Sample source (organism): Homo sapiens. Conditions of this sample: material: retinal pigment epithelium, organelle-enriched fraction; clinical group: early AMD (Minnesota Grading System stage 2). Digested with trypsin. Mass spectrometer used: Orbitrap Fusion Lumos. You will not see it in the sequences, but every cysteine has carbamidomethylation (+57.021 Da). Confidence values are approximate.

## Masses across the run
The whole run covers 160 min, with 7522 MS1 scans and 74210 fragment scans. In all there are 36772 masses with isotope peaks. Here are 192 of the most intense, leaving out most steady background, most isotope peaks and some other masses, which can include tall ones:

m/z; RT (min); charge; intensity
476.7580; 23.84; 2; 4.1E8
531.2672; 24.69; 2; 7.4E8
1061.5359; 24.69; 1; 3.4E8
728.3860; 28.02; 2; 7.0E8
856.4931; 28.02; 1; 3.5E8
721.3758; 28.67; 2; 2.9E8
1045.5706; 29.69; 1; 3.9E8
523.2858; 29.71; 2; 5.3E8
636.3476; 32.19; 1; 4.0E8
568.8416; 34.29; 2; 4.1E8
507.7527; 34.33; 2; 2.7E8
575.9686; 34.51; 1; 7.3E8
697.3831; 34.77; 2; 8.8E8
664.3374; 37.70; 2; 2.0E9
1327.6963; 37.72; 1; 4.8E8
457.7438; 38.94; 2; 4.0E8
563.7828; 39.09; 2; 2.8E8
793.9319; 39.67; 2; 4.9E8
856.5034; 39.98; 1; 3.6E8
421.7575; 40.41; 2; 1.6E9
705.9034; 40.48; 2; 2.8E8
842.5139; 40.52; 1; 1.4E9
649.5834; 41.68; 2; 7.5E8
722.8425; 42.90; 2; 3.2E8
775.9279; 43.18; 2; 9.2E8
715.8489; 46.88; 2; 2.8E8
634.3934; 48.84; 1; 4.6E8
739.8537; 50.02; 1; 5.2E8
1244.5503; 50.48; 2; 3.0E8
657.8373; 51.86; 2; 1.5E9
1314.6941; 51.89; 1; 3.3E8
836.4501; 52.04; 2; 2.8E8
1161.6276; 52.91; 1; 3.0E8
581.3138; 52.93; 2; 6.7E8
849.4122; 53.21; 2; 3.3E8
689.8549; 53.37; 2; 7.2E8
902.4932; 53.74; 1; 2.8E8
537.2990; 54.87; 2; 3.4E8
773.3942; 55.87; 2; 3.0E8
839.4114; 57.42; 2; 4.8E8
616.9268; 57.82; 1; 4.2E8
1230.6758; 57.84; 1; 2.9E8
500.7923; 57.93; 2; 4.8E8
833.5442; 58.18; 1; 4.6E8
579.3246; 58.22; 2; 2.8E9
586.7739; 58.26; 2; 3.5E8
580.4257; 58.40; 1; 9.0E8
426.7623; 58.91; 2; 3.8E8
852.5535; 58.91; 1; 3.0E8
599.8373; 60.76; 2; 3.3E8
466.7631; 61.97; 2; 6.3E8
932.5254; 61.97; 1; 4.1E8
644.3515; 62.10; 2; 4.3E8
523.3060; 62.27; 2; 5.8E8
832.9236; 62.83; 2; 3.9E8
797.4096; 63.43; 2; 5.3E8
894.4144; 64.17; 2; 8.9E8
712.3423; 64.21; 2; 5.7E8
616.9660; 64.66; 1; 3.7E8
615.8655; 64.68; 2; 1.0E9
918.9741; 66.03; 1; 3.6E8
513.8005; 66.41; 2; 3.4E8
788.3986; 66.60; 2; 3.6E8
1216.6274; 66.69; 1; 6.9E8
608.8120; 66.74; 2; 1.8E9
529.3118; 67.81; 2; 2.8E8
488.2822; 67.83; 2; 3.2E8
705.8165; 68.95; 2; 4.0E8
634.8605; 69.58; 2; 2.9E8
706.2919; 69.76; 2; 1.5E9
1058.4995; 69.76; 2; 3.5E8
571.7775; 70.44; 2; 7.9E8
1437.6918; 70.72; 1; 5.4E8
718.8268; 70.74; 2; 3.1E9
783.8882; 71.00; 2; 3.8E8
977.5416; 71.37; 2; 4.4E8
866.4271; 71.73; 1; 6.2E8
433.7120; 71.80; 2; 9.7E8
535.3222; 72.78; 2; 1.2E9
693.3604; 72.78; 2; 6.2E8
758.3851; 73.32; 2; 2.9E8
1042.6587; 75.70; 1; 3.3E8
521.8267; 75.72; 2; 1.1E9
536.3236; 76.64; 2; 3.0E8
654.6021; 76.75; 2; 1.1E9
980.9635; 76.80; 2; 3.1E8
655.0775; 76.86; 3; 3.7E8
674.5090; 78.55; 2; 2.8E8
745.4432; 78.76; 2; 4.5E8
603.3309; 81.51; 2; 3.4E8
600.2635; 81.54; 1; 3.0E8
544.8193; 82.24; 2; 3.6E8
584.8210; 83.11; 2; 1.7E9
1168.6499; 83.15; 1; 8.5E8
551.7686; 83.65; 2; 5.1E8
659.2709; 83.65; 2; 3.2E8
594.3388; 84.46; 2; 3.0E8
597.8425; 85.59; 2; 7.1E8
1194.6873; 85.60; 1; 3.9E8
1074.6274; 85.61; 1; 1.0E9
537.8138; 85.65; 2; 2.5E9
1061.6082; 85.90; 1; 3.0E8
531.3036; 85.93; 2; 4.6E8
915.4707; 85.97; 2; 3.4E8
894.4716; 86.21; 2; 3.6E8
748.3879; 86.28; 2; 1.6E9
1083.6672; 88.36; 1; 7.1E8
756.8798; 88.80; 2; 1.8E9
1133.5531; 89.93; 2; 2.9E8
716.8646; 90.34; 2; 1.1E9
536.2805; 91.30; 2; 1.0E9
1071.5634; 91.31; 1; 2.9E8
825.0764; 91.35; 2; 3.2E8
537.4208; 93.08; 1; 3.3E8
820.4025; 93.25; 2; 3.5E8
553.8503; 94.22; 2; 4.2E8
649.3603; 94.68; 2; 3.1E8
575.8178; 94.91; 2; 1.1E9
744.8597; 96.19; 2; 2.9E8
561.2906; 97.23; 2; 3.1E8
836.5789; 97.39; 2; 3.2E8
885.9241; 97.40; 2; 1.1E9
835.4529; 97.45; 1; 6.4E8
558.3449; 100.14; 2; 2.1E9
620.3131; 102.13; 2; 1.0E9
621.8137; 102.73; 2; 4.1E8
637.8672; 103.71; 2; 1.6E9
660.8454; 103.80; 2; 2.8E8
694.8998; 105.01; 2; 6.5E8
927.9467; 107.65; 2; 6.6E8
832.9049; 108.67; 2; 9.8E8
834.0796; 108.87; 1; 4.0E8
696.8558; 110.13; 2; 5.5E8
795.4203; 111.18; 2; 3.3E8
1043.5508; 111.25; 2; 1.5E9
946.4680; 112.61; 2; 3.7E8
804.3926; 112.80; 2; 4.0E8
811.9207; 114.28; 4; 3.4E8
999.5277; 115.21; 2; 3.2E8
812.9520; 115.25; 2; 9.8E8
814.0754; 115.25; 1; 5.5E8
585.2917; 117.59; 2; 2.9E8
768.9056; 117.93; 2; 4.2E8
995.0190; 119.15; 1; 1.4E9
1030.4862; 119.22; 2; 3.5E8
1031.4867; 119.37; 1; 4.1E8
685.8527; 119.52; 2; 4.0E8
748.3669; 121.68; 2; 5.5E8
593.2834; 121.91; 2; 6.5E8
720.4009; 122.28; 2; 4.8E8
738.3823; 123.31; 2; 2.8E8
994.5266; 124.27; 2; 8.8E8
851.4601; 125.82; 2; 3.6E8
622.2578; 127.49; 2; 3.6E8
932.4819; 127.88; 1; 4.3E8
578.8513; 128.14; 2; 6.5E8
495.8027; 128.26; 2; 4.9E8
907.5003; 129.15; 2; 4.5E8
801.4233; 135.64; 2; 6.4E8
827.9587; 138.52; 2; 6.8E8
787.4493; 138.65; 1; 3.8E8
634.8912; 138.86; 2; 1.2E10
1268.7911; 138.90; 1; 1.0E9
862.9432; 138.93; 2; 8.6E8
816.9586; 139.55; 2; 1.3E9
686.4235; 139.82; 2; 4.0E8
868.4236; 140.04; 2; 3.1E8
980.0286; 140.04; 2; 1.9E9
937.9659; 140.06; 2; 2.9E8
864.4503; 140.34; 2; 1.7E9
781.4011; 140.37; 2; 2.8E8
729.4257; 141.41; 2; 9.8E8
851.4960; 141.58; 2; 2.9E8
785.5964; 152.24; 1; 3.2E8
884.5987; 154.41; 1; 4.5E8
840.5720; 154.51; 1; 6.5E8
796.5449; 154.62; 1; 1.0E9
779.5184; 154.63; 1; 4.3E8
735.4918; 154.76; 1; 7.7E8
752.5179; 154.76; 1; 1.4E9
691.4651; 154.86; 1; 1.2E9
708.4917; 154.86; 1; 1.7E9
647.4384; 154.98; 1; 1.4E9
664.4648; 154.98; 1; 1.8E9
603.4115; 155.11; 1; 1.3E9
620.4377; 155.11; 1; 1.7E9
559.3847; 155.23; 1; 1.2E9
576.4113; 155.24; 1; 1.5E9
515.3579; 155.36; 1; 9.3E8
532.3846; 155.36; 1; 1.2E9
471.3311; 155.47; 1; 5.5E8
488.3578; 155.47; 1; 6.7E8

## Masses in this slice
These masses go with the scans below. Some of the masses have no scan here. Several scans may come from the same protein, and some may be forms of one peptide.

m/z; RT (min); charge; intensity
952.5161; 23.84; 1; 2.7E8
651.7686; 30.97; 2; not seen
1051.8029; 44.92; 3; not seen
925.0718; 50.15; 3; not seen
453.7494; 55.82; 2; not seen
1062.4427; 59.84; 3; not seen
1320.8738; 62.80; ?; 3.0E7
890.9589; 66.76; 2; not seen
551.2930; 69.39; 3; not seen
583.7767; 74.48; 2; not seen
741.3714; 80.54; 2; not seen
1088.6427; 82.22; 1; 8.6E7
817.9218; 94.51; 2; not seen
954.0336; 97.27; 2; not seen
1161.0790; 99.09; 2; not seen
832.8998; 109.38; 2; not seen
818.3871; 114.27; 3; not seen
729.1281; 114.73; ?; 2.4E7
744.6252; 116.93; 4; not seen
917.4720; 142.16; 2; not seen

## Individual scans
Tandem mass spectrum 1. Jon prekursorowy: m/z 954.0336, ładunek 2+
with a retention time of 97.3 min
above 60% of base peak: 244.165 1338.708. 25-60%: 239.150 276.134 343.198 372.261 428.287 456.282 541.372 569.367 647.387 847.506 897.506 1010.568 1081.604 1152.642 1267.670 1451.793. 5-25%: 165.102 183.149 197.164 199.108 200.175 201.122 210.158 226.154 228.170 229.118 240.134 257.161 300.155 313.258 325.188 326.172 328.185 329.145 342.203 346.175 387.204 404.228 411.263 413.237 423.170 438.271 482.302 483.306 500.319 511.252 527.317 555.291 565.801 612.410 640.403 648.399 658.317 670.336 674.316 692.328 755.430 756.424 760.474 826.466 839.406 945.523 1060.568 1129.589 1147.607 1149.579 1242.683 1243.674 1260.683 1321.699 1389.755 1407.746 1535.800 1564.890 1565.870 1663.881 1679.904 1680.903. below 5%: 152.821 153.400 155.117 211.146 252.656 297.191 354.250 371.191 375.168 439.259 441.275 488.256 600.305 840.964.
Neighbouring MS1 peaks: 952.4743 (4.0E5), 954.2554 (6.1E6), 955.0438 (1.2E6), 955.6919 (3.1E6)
Peaks accounted for:
- a_2, 200.18
- internal SI, 201.12
- b_2-H2O, 210.16
- b_2-NH3, 211.15
- y_2-H2O, 226.15
- b_2, 228.17
- internal DI, 229.12
- y_2, 244.17
- internal QK, 257.16
- internal FQ, 276.13
- internal IAD, 300.16
- b_3-H2O, 325.19
- b_3-NH3, 326.17
- internal VDI, 328.19
- internal ADAA, 329.15
- internal DII, 342.20
- b_3, 343.20
- y_3-H2O, 354.25
- internal IADA, 371.19
- y_3, 372.26
- internal FQK, 404.23
- internal DIIA, 413.24
- a_4, 428.29
- b_4-H2O, 438.27
- b_4-NH3, 439.26
- internal VDII, 441.28
- b_4, 456.28
- y_4, 500.32
- internal YSIF, 511.25
- a_5, 541.37
- b_5, 569.37
- a_6, 612.41
- b_6, 640.40
- y_5, 647.39
- b_7, 755.43
- y_6, 760.47
- b_8, 826.47
- y_7, 847.51
- b_9, 897.51
- p-NH3++, 945.52
- y_8, 1010.57
- b_10, 1060.57
- y_9, 1081.60
- b_11-H2O, 1129.59
- b_11, 1147.61
- y_10, 1152.64
- b_12-H2O, 1242.68
- b_12, 1260.68
- y_11, 1267.67
- y_12, 1338.71
- b_13-H2O, 1389.76
- b_13, 1407.75
- y_13, 1451.79
- b_14, 1535.80
- y_14, 1564.89
- y_15, 1679.90
- y_15 iso1, 1680.90
Peptide: KVDIIADAAYSIFQKPK
Estimated confidence: 99%
From: Hydroxysteroid dehydrogenase-like protein 2 (HSDL2, Q6YN16)

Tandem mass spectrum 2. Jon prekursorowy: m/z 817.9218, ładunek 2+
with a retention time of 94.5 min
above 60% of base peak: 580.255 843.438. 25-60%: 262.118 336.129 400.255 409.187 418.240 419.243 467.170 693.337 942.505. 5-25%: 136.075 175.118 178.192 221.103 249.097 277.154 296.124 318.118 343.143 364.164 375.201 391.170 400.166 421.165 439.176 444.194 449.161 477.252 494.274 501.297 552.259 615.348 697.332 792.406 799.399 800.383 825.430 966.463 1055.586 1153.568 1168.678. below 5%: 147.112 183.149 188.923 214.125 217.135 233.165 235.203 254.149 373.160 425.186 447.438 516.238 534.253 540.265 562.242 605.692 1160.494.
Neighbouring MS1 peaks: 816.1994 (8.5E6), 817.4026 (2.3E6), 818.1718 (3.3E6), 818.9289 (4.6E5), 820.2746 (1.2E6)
Peaks accounted for:
- y_1, 147.11
- a_2, 221.10
- b_2, 249.10
- internal PGV, 254.15
- b_3-H2O, 318.12
- b_3, 336.13
- internal PMN, 343.14
- y_4, 400.26
- a_4, 439.18
- internal PMNT, 444.19
- b_4-H2O, 449.16
- b_4, 467.17
- y_5, 501.30
- a_5, 552.26
- b_5-H2O, 562.24
- b_5, 580.26
- y_6, 615.35
- b_6, 693.34
- b_7, 792.41
- y_8-H2O, 825.43
- y_8, 843.44
- y_9, 942.51
- y_10, 1055.59
- y_11, 1168.68
Peptide: [-17.0265]-QHSMILVPMNTPGVK
Estimated confidence: 99%
From: Acyl-CoA dehydrogenase family member 11 (ACAD11, Q709F0)

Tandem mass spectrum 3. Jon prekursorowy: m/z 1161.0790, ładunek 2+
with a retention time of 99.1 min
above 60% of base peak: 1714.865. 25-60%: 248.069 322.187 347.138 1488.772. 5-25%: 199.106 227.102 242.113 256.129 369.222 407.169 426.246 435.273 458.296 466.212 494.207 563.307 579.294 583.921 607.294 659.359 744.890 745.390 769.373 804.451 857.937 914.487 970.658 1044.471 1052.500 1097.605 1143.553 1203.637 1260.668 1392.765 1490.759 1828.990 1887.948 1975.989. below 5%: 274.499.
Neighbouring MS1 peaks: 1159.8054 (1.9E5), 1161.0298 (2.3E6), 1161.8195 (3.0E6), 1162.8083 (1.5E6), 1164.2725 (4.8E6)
Peaks accounted for:
- internal PE-CO, 199.11
- internal PE, 227.10
- b_2, 248.07
- b_3, 347.14
- y_3, 369.22
- y_4, 426.25
- a_4, 466.21
- b_4, 494.21
- y_5, 563.31
- a_5, 579.29
- b_5, 607.29
- y_6-NH3, 659.36
- y_14++, 744.89
- y_14++ iso1, 745.39
- y_7, 804.45
- y_16++, 857.94
- y_17++, 914.49
- y_12, 1260.67
- y_14, 1488.77
- y_16, 1714.87
Peptide: SCVFLPEPMGTANIQLHGPPR
Estimated confidence: 99%
From: Basigin (BSG, P35613)

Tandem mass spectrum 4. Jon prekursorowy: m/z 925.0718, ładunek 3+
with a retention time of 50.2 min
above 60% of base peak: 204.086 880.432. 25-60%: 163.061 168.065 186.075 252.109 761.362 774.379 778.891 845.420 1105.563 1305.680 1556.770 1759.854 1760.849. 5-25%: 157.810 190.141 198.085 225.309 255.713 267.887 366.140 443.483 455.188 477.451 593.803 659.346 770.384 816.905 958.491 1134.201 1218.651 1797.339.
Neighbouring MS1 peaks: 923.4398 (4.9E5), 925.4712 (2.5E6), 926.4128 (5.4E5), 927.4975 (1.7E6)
Peaks accounted for:
- ox HexNAc-2H2O, 168.07
- ox HexNAc-H2O, 186.08
- ox HexNAc, 204.09
- b_2, 252.11
- ox HexHexNAc, 366.14
- y_5, 659.35
- y_6, 774.38
- Y0++, 778.89
- y_7, 845.42
- b_8-H2O, 880.43
- y_8, 958.49
- y_9, 1105.56
- y_10, 1218.65
- y_11, 1305.68
- Y0, 1556.77
- Y1, 1759.85
- Y1 iso1, 1760.85
Peptide: N[+1216.4229]HSIFLADINQER
Estimated confidence: 90%
From: Palmitoyl-protein thioesterase 1 (PPT1, P50897)

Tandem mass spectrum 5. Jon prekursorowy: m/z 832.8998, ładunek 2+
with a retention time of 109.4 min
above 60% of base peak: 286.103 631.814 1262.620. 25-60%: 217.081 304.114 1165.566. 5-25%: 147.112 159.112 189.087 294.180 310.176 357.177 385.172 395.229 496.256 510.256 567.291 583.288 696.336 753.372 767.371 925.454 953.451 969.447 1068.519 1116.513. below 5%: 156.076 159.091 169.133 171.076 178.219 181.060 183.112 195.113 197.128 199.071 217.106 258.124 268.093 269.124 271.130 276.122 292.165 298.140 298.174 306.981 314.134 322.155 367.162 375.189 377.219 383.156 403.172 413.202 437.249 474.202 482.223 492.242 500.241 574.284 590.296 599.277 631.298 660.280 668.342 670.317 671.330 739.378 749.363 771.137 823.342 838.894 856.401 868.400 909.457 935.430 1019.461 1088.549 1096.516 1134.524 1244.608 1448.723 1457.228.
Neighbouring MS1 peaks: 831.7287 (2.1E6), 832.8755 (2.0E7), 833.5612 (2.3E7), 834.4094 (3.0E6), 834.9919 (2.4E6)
Peaks accounted for:
- y_1, 147.11
- imm W, 159.09
- internal VP-CO, 169.13
- a_2, 189.09
- internal PP, 195.11
- internal VP, 197.13
- b_2-H2O, 199.07
- b_2, 217.08
- internal WA, 258.12
- a_3, 276.12
- b_3-H2O, 286.10
- y_2-H2O, 292.17
- internal VPP, 294.18
- internal PVT, 298.17
- b_3, 304.11
- y_2, 310.18
- b_4-H2O, 385.17
- internal PPVT, 395.23
- internal ESVP, 413.20
- internal TDWA, 474.20
- b_5-H2O, 482.22
- y_3, 496.26
- b_5, 500.24
- internal PPVTD, 510.26
- y_4, 567.29
- y_9-H2O++, 574.28
- y_9++, 583.29
- y_10++, 631.81
- internal PVTDWA, 670.32
- internal PPVTDW, 696.34
- y_5, 753.37
- y_6, 868.40
- y_7, 969.45
- y_8, 1068.52
- y_9, 1165.57
- y_10-H2O, 1244.61
- y_10, 1262.62
- y_12, 1448.72
Peptide: SESVPPVTDWAWYK
Estimated confidence: 99%
From: Basigin (BSG, P35613)

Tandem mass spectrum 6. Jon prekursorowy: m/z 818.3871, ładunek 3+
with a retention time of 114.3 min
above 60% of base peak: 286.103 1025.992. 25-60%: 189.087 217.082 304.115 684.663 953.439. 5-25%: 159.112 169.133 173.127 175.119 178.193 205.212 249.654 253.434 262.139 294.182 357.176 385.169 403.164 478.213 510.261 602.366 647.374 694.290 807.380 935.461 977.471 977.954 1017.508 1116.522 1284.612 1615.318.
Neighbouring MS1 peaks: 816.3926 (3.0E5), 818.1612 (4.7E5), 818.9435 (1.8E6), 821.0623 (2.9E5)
Compared with scan 5, the neutral mass is about 788.35 Da heavier. The peaks in common include that scan's b_2 and b_3. Moved by the same mass, divided by the ion's charge: that scan's y_1 to 935.46 (y_8 here), y_3 to 1284.61 (y_10 here), y_9++ to 977.47 (y_16++ here), y_10++ to 1025.99 (y_17++ here).
Peaks accounted for:
- a_2, 189.09
- b_2, 217.08
- y_2, 262.14
- b_3-H2O, 286.10
- internal VPP, 294.18
- b_3, 304.12
- b_4-H2O, 385.17
- internal TDW, 403.16
- y_4, 478.21
- y_6, 694.29
- y_7, 807.38
- y_8, 935.46
- y_16++, 977.47
- y_17++, 1025.99
- y_10, 1284.61
Peptide: SESVPPVTDWAWYKITDSEDK
Estimated confidence: 99%
From: Basigin (BSG, P35613)

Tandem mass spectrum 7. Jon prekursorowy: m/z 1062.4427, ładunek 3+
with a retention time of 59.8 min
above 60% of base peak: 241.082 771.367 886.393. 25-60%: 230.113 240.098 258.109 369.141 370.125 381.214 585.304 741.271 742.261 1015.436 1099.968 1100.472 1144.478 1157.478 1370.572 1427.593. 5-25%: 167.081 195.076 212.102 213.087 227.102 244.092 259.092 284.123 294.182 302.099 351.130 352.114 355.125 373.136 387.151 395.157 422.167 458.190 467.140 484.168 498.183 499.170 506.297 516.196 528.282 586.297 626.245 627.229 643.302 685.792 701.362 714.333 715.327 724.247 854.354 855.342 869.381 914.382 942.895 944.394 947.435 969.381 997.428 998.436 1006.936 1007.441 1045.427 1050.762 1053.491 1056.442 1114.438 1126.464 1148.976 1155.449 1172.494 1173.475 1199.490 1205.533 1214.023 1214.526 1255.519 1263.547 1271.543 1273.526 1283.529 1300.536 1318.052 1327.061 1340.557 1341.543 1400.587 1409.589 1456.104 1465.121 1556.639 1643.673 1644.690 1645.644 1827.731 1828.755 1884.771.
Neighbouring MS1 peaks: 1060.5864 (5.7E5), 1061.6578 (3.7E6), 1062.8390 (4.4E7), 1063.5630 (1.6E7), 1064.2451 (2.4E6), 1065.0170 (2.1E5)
Peaks accounted for:
- internal PE, 227.10
- a_2, 230.11
- b_2-H2O, 240.10
- b_2-NH3, 241.08
- internal QD, 244.09
- b_2, 258.11
- internal EE, 259.09
- internal EGP, 284.12
- y_2, 294.18
- internal DGE, 302.10
- internal EQD-H2O, 355.13
- b_3-H2O, 369.14
- b_3-NH3, 370.13
- internal EQD, 373.14
- y_3, 381.21
- b_3, 387.15
- internal PSSEG, 458.19
- b_4-H2O, 498.18
- b_4-NH3, 499.17
- b_4, 516.20
- y_4, 528.28
- y_5, 585.30
- b_5-H2O, 626.25
- b_5-NH3, 627.23
- y_12++, 685.79
- b_6-H2O, 741.27
- b_6-NH3, 742.26
- y_7, 771.37
- b_7-H2O, 854.35
- b_7-NH3, 855.34
- y_8, 886.39
- y_17++, 914.38
- y_18++, 942.90
- b_8-H2O, 969.38
- y_9-H2O, 997.43
- y_19-NH3++, 998.44
- y_19++, 1006.94
- y_19++ iso1, 1007.44
- y_9, 1015.44
- p-H2O+++, 1056.44
- y_21++, 1099.97
- y_21++ iso1, 1100.47
- y_10-H2O, 1126.46
- y_10, 1144.48
- y_22-NH3++, 1148.98
- b_10-H2O, 1155.45
- y_22++, 1157.48
- y_23++, 1214.02
- y_23++ iso1, 1214.53
- y_11-H2O, 1255.52
- y_24++, 1271.54
- y_11, 1273.53
- b_11-H2O, 1283.53
- y_25-NH3++, 1327.06
- b_12-H2O, 1340.56
- b_12-NH3, 1341.54
- y_12, 1370.57
- y_13-H2O, 1409.59
- y_13, 1427.59
- y_27-NH3++, 1456.10
- y_14, 1556.64
- y_15, 1643.67
- y_15 iso1, 1644.69
- y_18, 1884.77
Peptide: QEEEQDLDGEKGPSSEGPEEEDGEGFSFK
Estimated confidence: 99%
From: Matrix-remodeling-associated protein 7 (MXRA7, P84157)

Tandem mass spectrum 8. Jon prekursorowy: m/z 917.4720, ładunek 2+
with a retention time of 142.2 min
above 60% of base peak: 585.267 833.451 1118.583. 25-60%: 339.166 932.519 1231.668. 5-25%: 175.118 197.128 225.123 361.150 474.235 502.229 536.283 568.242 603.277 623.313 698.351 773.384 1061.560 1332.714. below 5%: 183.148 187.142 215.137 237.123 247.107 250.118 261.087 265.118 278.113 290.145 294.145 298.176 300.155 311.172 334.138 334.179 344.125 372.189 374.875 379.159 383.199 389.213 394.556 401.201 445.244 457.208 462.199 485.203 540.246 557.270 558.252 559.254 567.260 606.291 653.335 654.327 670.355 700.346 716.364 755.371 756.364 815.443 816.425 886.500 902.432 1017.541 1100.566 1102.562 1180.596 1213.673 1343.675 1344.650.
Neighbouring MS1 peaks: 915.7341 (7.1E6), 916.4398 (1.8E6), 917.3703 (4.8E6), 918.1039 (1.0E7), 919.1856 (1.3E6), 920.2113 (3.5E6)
Peaks accounted for:
- y_1, 175.12
- internal TI-CO, 187.14
- a_2, 197.13
- internal TI, 215.14
- b_2, 225.12
- internal YT-CO, 237.12
- internal YT-H2O, 247.11
- internal NY-CO, 250.12
- internal YT, 265.12
- internal NY, 278.11
- y_2, 290.15
- internal PIS, 298.18
- internal IGE, 300.16
- a_3, 311.17
- b_3, 339.17
- internal NYT-H2O, 361.15
- y_3-NH3, 372.19
- internal NYT, 379.16
- y_3, 389.21
- internal TIGE, 401.20
- internal PISF, 445.24
- a_4, 474.24
- b_4-NH3, 485.20
- b_4, 502.23
- y_4, 536.28
- b_5-H2O, 585.27
- b_5, 603.28
- y_5-NH3, 606.29
- y_5, 623.31
- b_6-H2O, 698.35
- b_6, 716.36
- b_7-H2O, 755.37
- b_7, 773.38
- y_7-H2O, 815.44
- y_7-NH3, 816.43
- y_7, 833.45
- b_8, 902.43
- y_8, 932.52
- y_9, 1061.56
- y_10-H2O, 1100.57
- y_10, 1118.58
- y_11, 1231.67
- y_12, 1332.71
Peptide: [-17.0265]-QLNYTIGEVPISFVDR
Estimated confidence: 99%
From: Dolichol-phosphate mannosyltransferase subunit 1 (DPM1, O60762)

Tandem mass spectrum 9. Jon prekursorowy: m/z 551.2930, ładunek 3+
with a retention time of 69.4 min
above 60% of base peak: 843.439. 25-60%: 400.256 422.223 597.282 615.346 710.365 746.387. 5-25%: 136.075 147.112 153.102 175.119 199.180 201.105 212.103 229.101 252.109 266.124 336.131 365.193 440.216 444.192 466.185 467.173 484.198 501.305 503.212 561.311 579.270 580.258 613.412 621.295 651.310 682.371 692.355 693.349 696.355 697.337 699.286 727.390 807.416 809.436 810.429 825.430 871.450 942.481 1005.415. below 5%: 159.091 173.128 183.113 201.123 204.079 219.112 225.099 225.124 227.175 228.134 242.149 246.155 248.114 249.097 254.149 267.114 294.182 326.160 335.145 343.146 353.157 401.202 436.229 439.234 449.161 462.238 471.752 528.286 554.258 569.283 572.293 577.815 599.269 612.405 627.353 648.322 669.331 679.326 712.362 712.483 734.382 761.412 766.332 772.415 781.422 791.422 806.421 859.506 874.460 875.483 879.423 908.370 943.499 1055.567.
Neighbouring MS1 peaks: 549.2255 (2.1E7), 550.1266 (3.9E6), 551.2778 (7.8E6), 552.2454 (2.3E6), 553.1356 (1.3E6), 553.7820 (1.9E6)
Compared with scan 2, the neutral mass is about 17.03 Da heavier. The peaks in common include scan 2's y_1, y_4, y_5, y_6 and y_8. Moved by the same mass: that scan's b_2 to 266.12, b_3 to 353.16, b_4 to 484.20, b_5 to 597.28, b_6 to 710.37.
Peaks accounted for:
- y_1, 147.11
- internal IL-CO, 199.18
- internal PM-CO, 201.11
- internal HS, 225.10
- internal IL, 227.18
- internal PM, 229.10
- y_5-H2O++, 242.15
- b_2-H2O, 248.11
- b_2-NH3, 249.10
- internal PGV, 254.15
- b_2, 266.12
- b_3-H2O, 335.15
- b_3-NH3, 336.13
- internal PMN, 343.15
- b_3, 353.16
- y_4, 400.26
- y_8++, 422.22
- internal PMNT, 444.19
- b_4-H2O, 466.19
- b_4-NH3, 467.17
- b_4, 484.20
- y_5, 501.31
- a_5, 569.28
- b_5-H2O, 579.27
- b_5-NH3, 580.26
- b_5, 597.28
- y_6, 615.35
- a_6, 682.37
- b_6-H2O, 692.36
- b_6, 710.37
- y_7, 746.39
- b_7-H2O, 791.42
- b_7, 809.44
- y_8-H2O, 825.43
- y_8, 843.44
Peptide: QHSMILVPMNTPGVK
Estimated confidence: 99%
From: Acyl-CoA dehydrogenase family member 11 (ACAD11, Q709F0)

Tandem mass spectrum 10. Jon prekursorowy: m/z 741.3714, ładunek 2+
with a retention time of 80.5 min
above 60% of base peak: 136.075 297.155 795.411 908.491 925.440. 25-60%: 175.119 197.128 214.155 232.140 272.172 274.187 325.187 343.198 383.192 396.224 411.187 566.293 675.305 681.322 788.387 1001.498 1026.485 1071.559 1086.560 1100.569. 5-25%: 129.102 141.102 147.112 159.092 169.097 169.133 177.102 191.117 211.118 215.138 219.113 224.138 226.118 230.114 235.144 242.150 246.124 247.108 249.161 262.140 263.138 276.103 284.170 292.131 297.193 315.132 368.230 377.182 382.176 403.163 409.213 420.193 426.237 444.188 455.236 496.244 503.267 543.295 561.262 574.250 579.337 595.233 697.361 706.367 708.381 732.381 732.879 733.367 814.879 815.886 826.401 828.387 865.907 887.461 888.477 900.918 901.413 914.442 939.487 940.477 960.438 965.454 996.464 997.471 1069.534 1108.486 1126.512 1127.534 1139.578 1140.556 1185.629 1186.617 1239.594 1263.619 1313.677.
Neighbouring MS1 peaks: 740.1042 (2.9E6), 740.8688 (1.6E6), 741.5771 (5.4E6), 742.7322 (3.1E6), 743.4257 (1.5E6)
Peaks accounted for:
- imm Y, 136.08
- y_1, 175.12
- a_2, 191.12
- b_2, 219.11
- b_3, 382.18
- y_4, 561.26
- y_5, 675.31
- y_6, 788.39
- y_7, 887.46
- y_8, 1001.50
- y_9, 1100.57
Peptide: AFYVNVLNEEQR
Estimated confidence: 90%
From: Catalase (CAT, P04040)

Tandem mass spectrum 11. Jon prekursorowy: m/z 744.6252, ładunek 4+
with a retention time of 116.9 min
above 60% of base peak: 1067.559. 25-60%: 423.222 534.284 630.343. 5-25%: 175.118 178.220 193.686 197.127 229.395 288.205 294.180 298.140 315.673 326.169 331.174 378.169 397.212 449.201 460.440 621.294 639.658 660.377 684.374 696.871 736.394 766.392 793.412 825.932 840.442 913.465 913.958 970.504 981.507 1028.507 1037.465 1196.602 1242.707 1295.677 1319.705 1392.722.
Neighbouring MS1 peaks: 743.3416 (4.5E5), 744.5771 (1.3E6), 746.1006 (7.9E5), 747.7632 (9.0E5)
Peaks accounted for:
- internal PEA, 298.14
- y_6++, 315.67
- b_3, 378.17
- y_7++, 397.21
- b_4, 449.20
- y_6, 630.34
- b_14++, 766.39
- y_7, 793.41
- b_16++, 913.47
- b_9, 981.51
- y_9, 1037.47
- b_12, 1319.71
Peptide: DVYAIKPGHPLQPDFFLDEYPEAVSK
Estimated confidence: 90%
From: Hydroxysteroid dehydrogenase-like protein 2 (HSDL2, Q6YN16)

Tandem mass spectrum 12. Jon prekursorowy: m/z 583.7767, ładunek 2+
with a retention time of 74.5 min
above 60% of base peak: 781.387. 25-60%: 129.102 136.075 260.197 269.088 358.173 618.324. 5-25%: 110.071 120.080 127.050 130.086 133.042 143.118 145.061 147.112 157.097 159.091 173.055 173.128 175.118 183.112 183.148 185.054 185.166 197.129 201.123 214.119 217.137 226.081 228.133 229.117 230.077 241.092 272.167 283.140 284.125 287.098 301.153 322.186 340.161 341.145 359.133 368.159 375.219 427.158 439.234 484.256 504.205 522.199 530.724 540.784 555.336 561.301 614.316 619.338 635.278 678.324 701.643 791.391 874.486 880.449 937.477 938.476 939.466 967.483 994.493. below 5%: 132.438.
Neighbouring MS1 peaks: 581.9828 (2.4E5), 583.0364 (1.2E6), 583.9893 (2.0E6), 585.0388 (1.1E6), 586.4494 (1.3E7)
Peaks accounted for:
- y_1-H2O, 129.10
- y_1-NH3, 130.09
- imm Y, 136.08
- a_2, 145.06
- y_1, 147.11
- internal GV, 157.10
- imm W, 159.09
- b_2, 173.06
- internal DL-CO, 201.12
- internal GGV, 214.12
- internal DL, 229.12
- b_3, 230.08
- y_2, 260.20
- b_4-H2O, 269.09
- b_4, 287.10
- y_5-NH3++, 301.15
- internal GWD, 359.13
- b_5-H2O, 368.16
- y_3, 375.22
- internal YGWD, 522.20
- y_4, 561.30
- y_5, 618.32
- y_6, 781.39
- y_7, 880.45
- y_8, 937.48
- y_8 iso1, 938.48
- y_9, 994.49
Peptide: GN[+0.9840]GGVYGWDLK
Estimated confidence: 95%
From: Dolichol-phosphate mannosyltransferase subunit 1 (DPM1, O60762)

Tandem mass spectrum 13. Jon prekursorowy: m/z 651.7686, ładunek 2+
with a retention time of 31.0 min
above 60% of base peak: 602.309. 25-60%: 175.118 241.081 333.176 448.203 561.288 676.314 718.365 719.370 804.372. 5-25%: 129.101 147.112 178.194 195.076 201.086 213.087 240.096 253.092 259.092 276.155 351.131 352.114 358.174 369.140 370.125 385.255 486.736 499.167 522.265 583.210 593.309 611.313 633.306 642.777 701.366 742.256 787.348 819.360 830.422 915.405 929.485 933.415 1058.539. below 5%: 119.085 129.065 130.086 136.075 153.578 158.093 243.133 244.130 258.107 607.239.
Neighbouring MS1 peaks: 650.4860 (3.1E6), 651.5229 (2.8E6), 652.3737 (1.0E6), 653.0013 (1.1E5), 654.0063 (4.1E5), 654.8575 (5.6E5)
Peaks accounted for:
- y_1-H2O, 129.10
- y_1-NH3, 130.09
- y_1, 147.11
- a_2, 213.09
- internal EQ-H2O, 240.10
- b_2, 241.08
- internal EQ, 258.11
- internal EE, 259.09
- y_2, 276.16
- y_3, 333.18
- b_3-H2O, 352.11
- b_3, 370.13
- y_4, 448.20
- b_4, 499.17
- y_5, 561.29
- y_6, 676.31
- b_6, 742.26
- y_7-NH3, 787.35
- y_7, 804.37
- y_8-H2O, 915.41
- y_8, 933.42
Peptide: [-17.0265]-QEEEQDLDGEK
Estimated confidence: 99%
From: Matrix-remodeling-associated protein 7 (MXRA7, P84157)

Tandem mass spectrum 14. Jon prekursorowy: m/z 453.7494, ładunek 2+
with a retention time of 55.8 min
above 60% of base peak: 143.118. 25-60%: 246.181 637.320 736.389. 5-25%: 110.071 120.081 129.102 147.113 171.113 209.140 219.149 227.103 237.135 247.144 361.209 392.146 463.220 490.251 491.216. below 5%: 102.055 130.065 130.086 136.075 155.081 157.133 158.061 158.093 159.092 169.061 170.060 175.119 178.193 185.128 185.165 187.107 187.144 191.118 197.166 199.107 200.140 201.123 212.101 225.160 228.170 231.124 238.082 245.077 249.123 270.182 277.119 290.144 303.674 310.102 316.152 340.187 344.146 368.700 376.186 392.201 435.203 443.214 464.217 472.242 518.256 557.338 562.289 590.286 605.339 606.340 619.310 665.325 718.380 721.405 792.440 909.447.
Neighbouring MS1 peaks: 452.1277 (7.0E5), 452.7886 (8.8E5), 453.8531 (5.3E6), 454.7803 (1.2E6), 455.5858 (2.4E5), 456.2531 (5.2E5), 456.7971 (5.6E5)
Peaks accounted for:
- imm E, 102.06
- imm F, 120.08
- y_1-H2O, 129.10
- y_1-NH3, 130.09
- a_2, 143.12
- y_1, 147.11
- b_2, 171.11
- internal VF-CO, 219.15
- y_2-H2O, 228.17
- internal ED, 245.08
- y_2, 246.18
- internal VF, 247.14
- internal FE-CO, 249.12
- b_3, 270.18
- internal FE, 277.12
- internal EDV, 344.15
- y_3, 361.21
- y_6++, 368.70
- internal VFE, 376.19
- internal FED, 392.15
- y_4-H2O, 472.24
- y_4, 490.25
- internal VFED, 491.22
- y_5-H2O, 619.31
- y_5, 637.32
- y_6-H2O, 718.38
- y_6, 736.39
Peptide: GIVFEDVK
Estimated confidence: 99%
From: Medium-chain specific acyl-CoA dehydrogenase, mitochondrial (ACADM, P11310)

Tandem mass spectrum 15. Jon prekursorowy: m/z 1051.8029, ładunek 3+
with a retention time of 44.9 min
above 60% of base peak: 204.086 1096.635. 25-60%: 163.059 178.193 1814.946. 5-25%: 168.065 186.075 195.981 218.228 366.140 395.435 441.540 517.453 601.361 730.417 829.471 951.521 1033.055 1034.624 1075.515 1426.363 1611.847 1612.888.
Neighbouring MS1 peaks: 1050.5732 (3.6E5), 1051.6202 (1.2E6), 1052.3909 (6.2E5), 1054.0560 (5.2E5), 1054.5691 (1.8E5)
Peaks accounted for: no ion series assigned
Peptide: no confident match

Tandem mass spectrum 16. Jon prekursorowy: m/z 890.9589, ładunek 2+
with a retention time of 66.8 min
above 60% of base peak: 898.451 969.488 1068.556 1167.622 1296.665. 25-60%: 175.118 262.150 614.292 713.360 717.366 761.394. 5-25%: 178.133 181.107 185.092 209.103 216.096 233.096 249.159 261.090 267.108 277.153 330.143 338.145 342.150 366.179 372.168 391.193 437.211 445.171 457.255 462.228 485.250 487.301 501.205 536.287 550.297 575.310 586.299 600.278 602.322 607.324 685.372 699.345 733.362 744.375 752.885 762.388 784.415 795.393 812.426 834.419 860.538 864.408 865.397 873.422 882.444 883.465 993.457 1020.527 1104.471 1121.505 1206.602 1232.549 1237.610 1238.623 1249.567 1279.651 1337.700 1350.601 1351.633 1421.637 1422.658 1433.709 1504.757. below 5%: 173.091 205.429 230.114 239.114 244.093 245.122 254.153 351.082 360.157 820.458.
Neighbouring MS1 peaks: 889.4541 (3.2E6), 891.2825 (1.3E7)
Peaks accounted for:
- y_1, 175.12
- internal AH-CO, 181.11
- internal AH, 209.10
- internal HE-CO, 239.11
- y_2-NH3, 245.12
- a_2, 249.16
- y_2, 262.15
- internal HE, 267.11
- b_2, 277.15
- internal AHE, 338.15
- internal HEV, 366.18
- internal YAH, 372.17
- y_3, 391.19
- internal AHEV, 437.21
- a_4, 457.26
- y_4, 462.23
- b_4, 485.25
- internal YAHE, 501.21
- y_5, 575.31
- a_5, 586.30
- b_5, 614.29
- b_6, 713.36
- y_12++, 717.37
- y_13++, 752.89
- y_6, 761.39
- b_7, 812.43
- y_14++, 834.42
- p-NH3++, 882.44
- b_8, 883.47
- y_7, 898.45
- y_8, 969.49
- b_9, 1020.53
- y_9, 1068.56
- y_10, 1167.62
- b_10, 1206.60
- y_11-NH3, 1279.65
- y_11, 1296.67
- y_13, 1504.76
Peptide: LYAHEVVAHWIAESR
Estimated confidence: 99%
From: Acyl-CoA dehydrogenase family member 11 (ACAD11, Q709F0)
Likely interfering peptide: EMVATQQEMMDAQLR, 2+, precursor 890.90. Ions: b_2 261.09, b_3 360.16, y_4 487.30, y_5 602.32, y_6 733.36, y_7 864.41, y_9 1121.51, y_10 1249.57

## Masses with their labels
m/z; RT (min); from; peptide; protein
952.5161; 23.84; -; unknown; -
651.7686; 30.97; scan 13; [-17.0265]-QEEEQDLDGEK; MXRA7
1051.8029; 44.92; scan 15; unknown; -
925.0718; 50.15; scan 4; N[+1216.4229]HSIFLADINQER; PPT1
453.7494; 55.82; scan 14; GIVFEDVK; ACADM
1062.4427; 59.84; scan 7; QEEEQDLDGEKGPSSEGPEEEDGEGFSFK; MXRA7
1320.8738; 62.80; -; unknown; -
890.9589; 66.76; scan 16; LYAHEVVAHWIAESR; ACAD11
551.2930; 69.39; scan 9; QHSMILVPMNTPGVK; ACAD11
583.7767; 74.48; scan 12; GN[+0.9840]GGVYGWDLK; DPM1
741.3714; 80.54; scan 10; AFYVNVLNEEQR; CAT
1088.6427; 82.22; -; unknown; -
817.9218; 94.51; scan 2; [-17.0265]-QHSMILVPMNTPGVK; ACAD11
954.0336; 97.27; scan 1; KVDIIADAAYSIFQKPK; HSDL2
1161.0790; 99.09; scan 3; SCVFLPEPMGTANIQLHGPPR; BSG
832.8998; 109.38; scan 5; SESVPPVTDWAWYK; BSG
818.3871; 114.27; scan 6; SESVPPVTDWAWYKITDSEDK; BSG
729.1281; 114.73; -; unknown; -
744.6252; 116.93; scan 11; DVYAIKPGHPLQPDFFLDEYPEAVSK; HSDL2
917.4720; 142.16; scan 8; [-17.0265]-QLNYTIGEVPISFVDR; DPM1

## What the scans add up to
- Scans 1 and 11: 2 peptides of Hydroxysteroid dehydrogenase-like protein 2 (HSDL2, Q6YN16). These scans cover residues 220-236 and 258-283 of its 418 residues.
- Scans 2, 9 and 16: 2 peptides of Acyl-CoA dehydrogenase family member 11 (ACAD11, Q709F0). These scans cover residues 566-580 and 664-678 of its 780 residues.
- Scans 3, 5 and 6: 3 peptides of Basigin (BSG, P35613). These scans cover residues 202-222 and 244-264 of its 385 residues.
- Scans 7 and 13: 2 peptides of Matrix-remodeling-associated protein 7 (MXRA7, P84157). These scans cover residues 114-142 of its 204 residues.
- Scans 8 and 12: 2 peptides of Dolichol-phosphate mannosyltransferase subunit 1 (DPM1, O60762). These scans cover residues 150-160 and 219-234 of its 260 residues.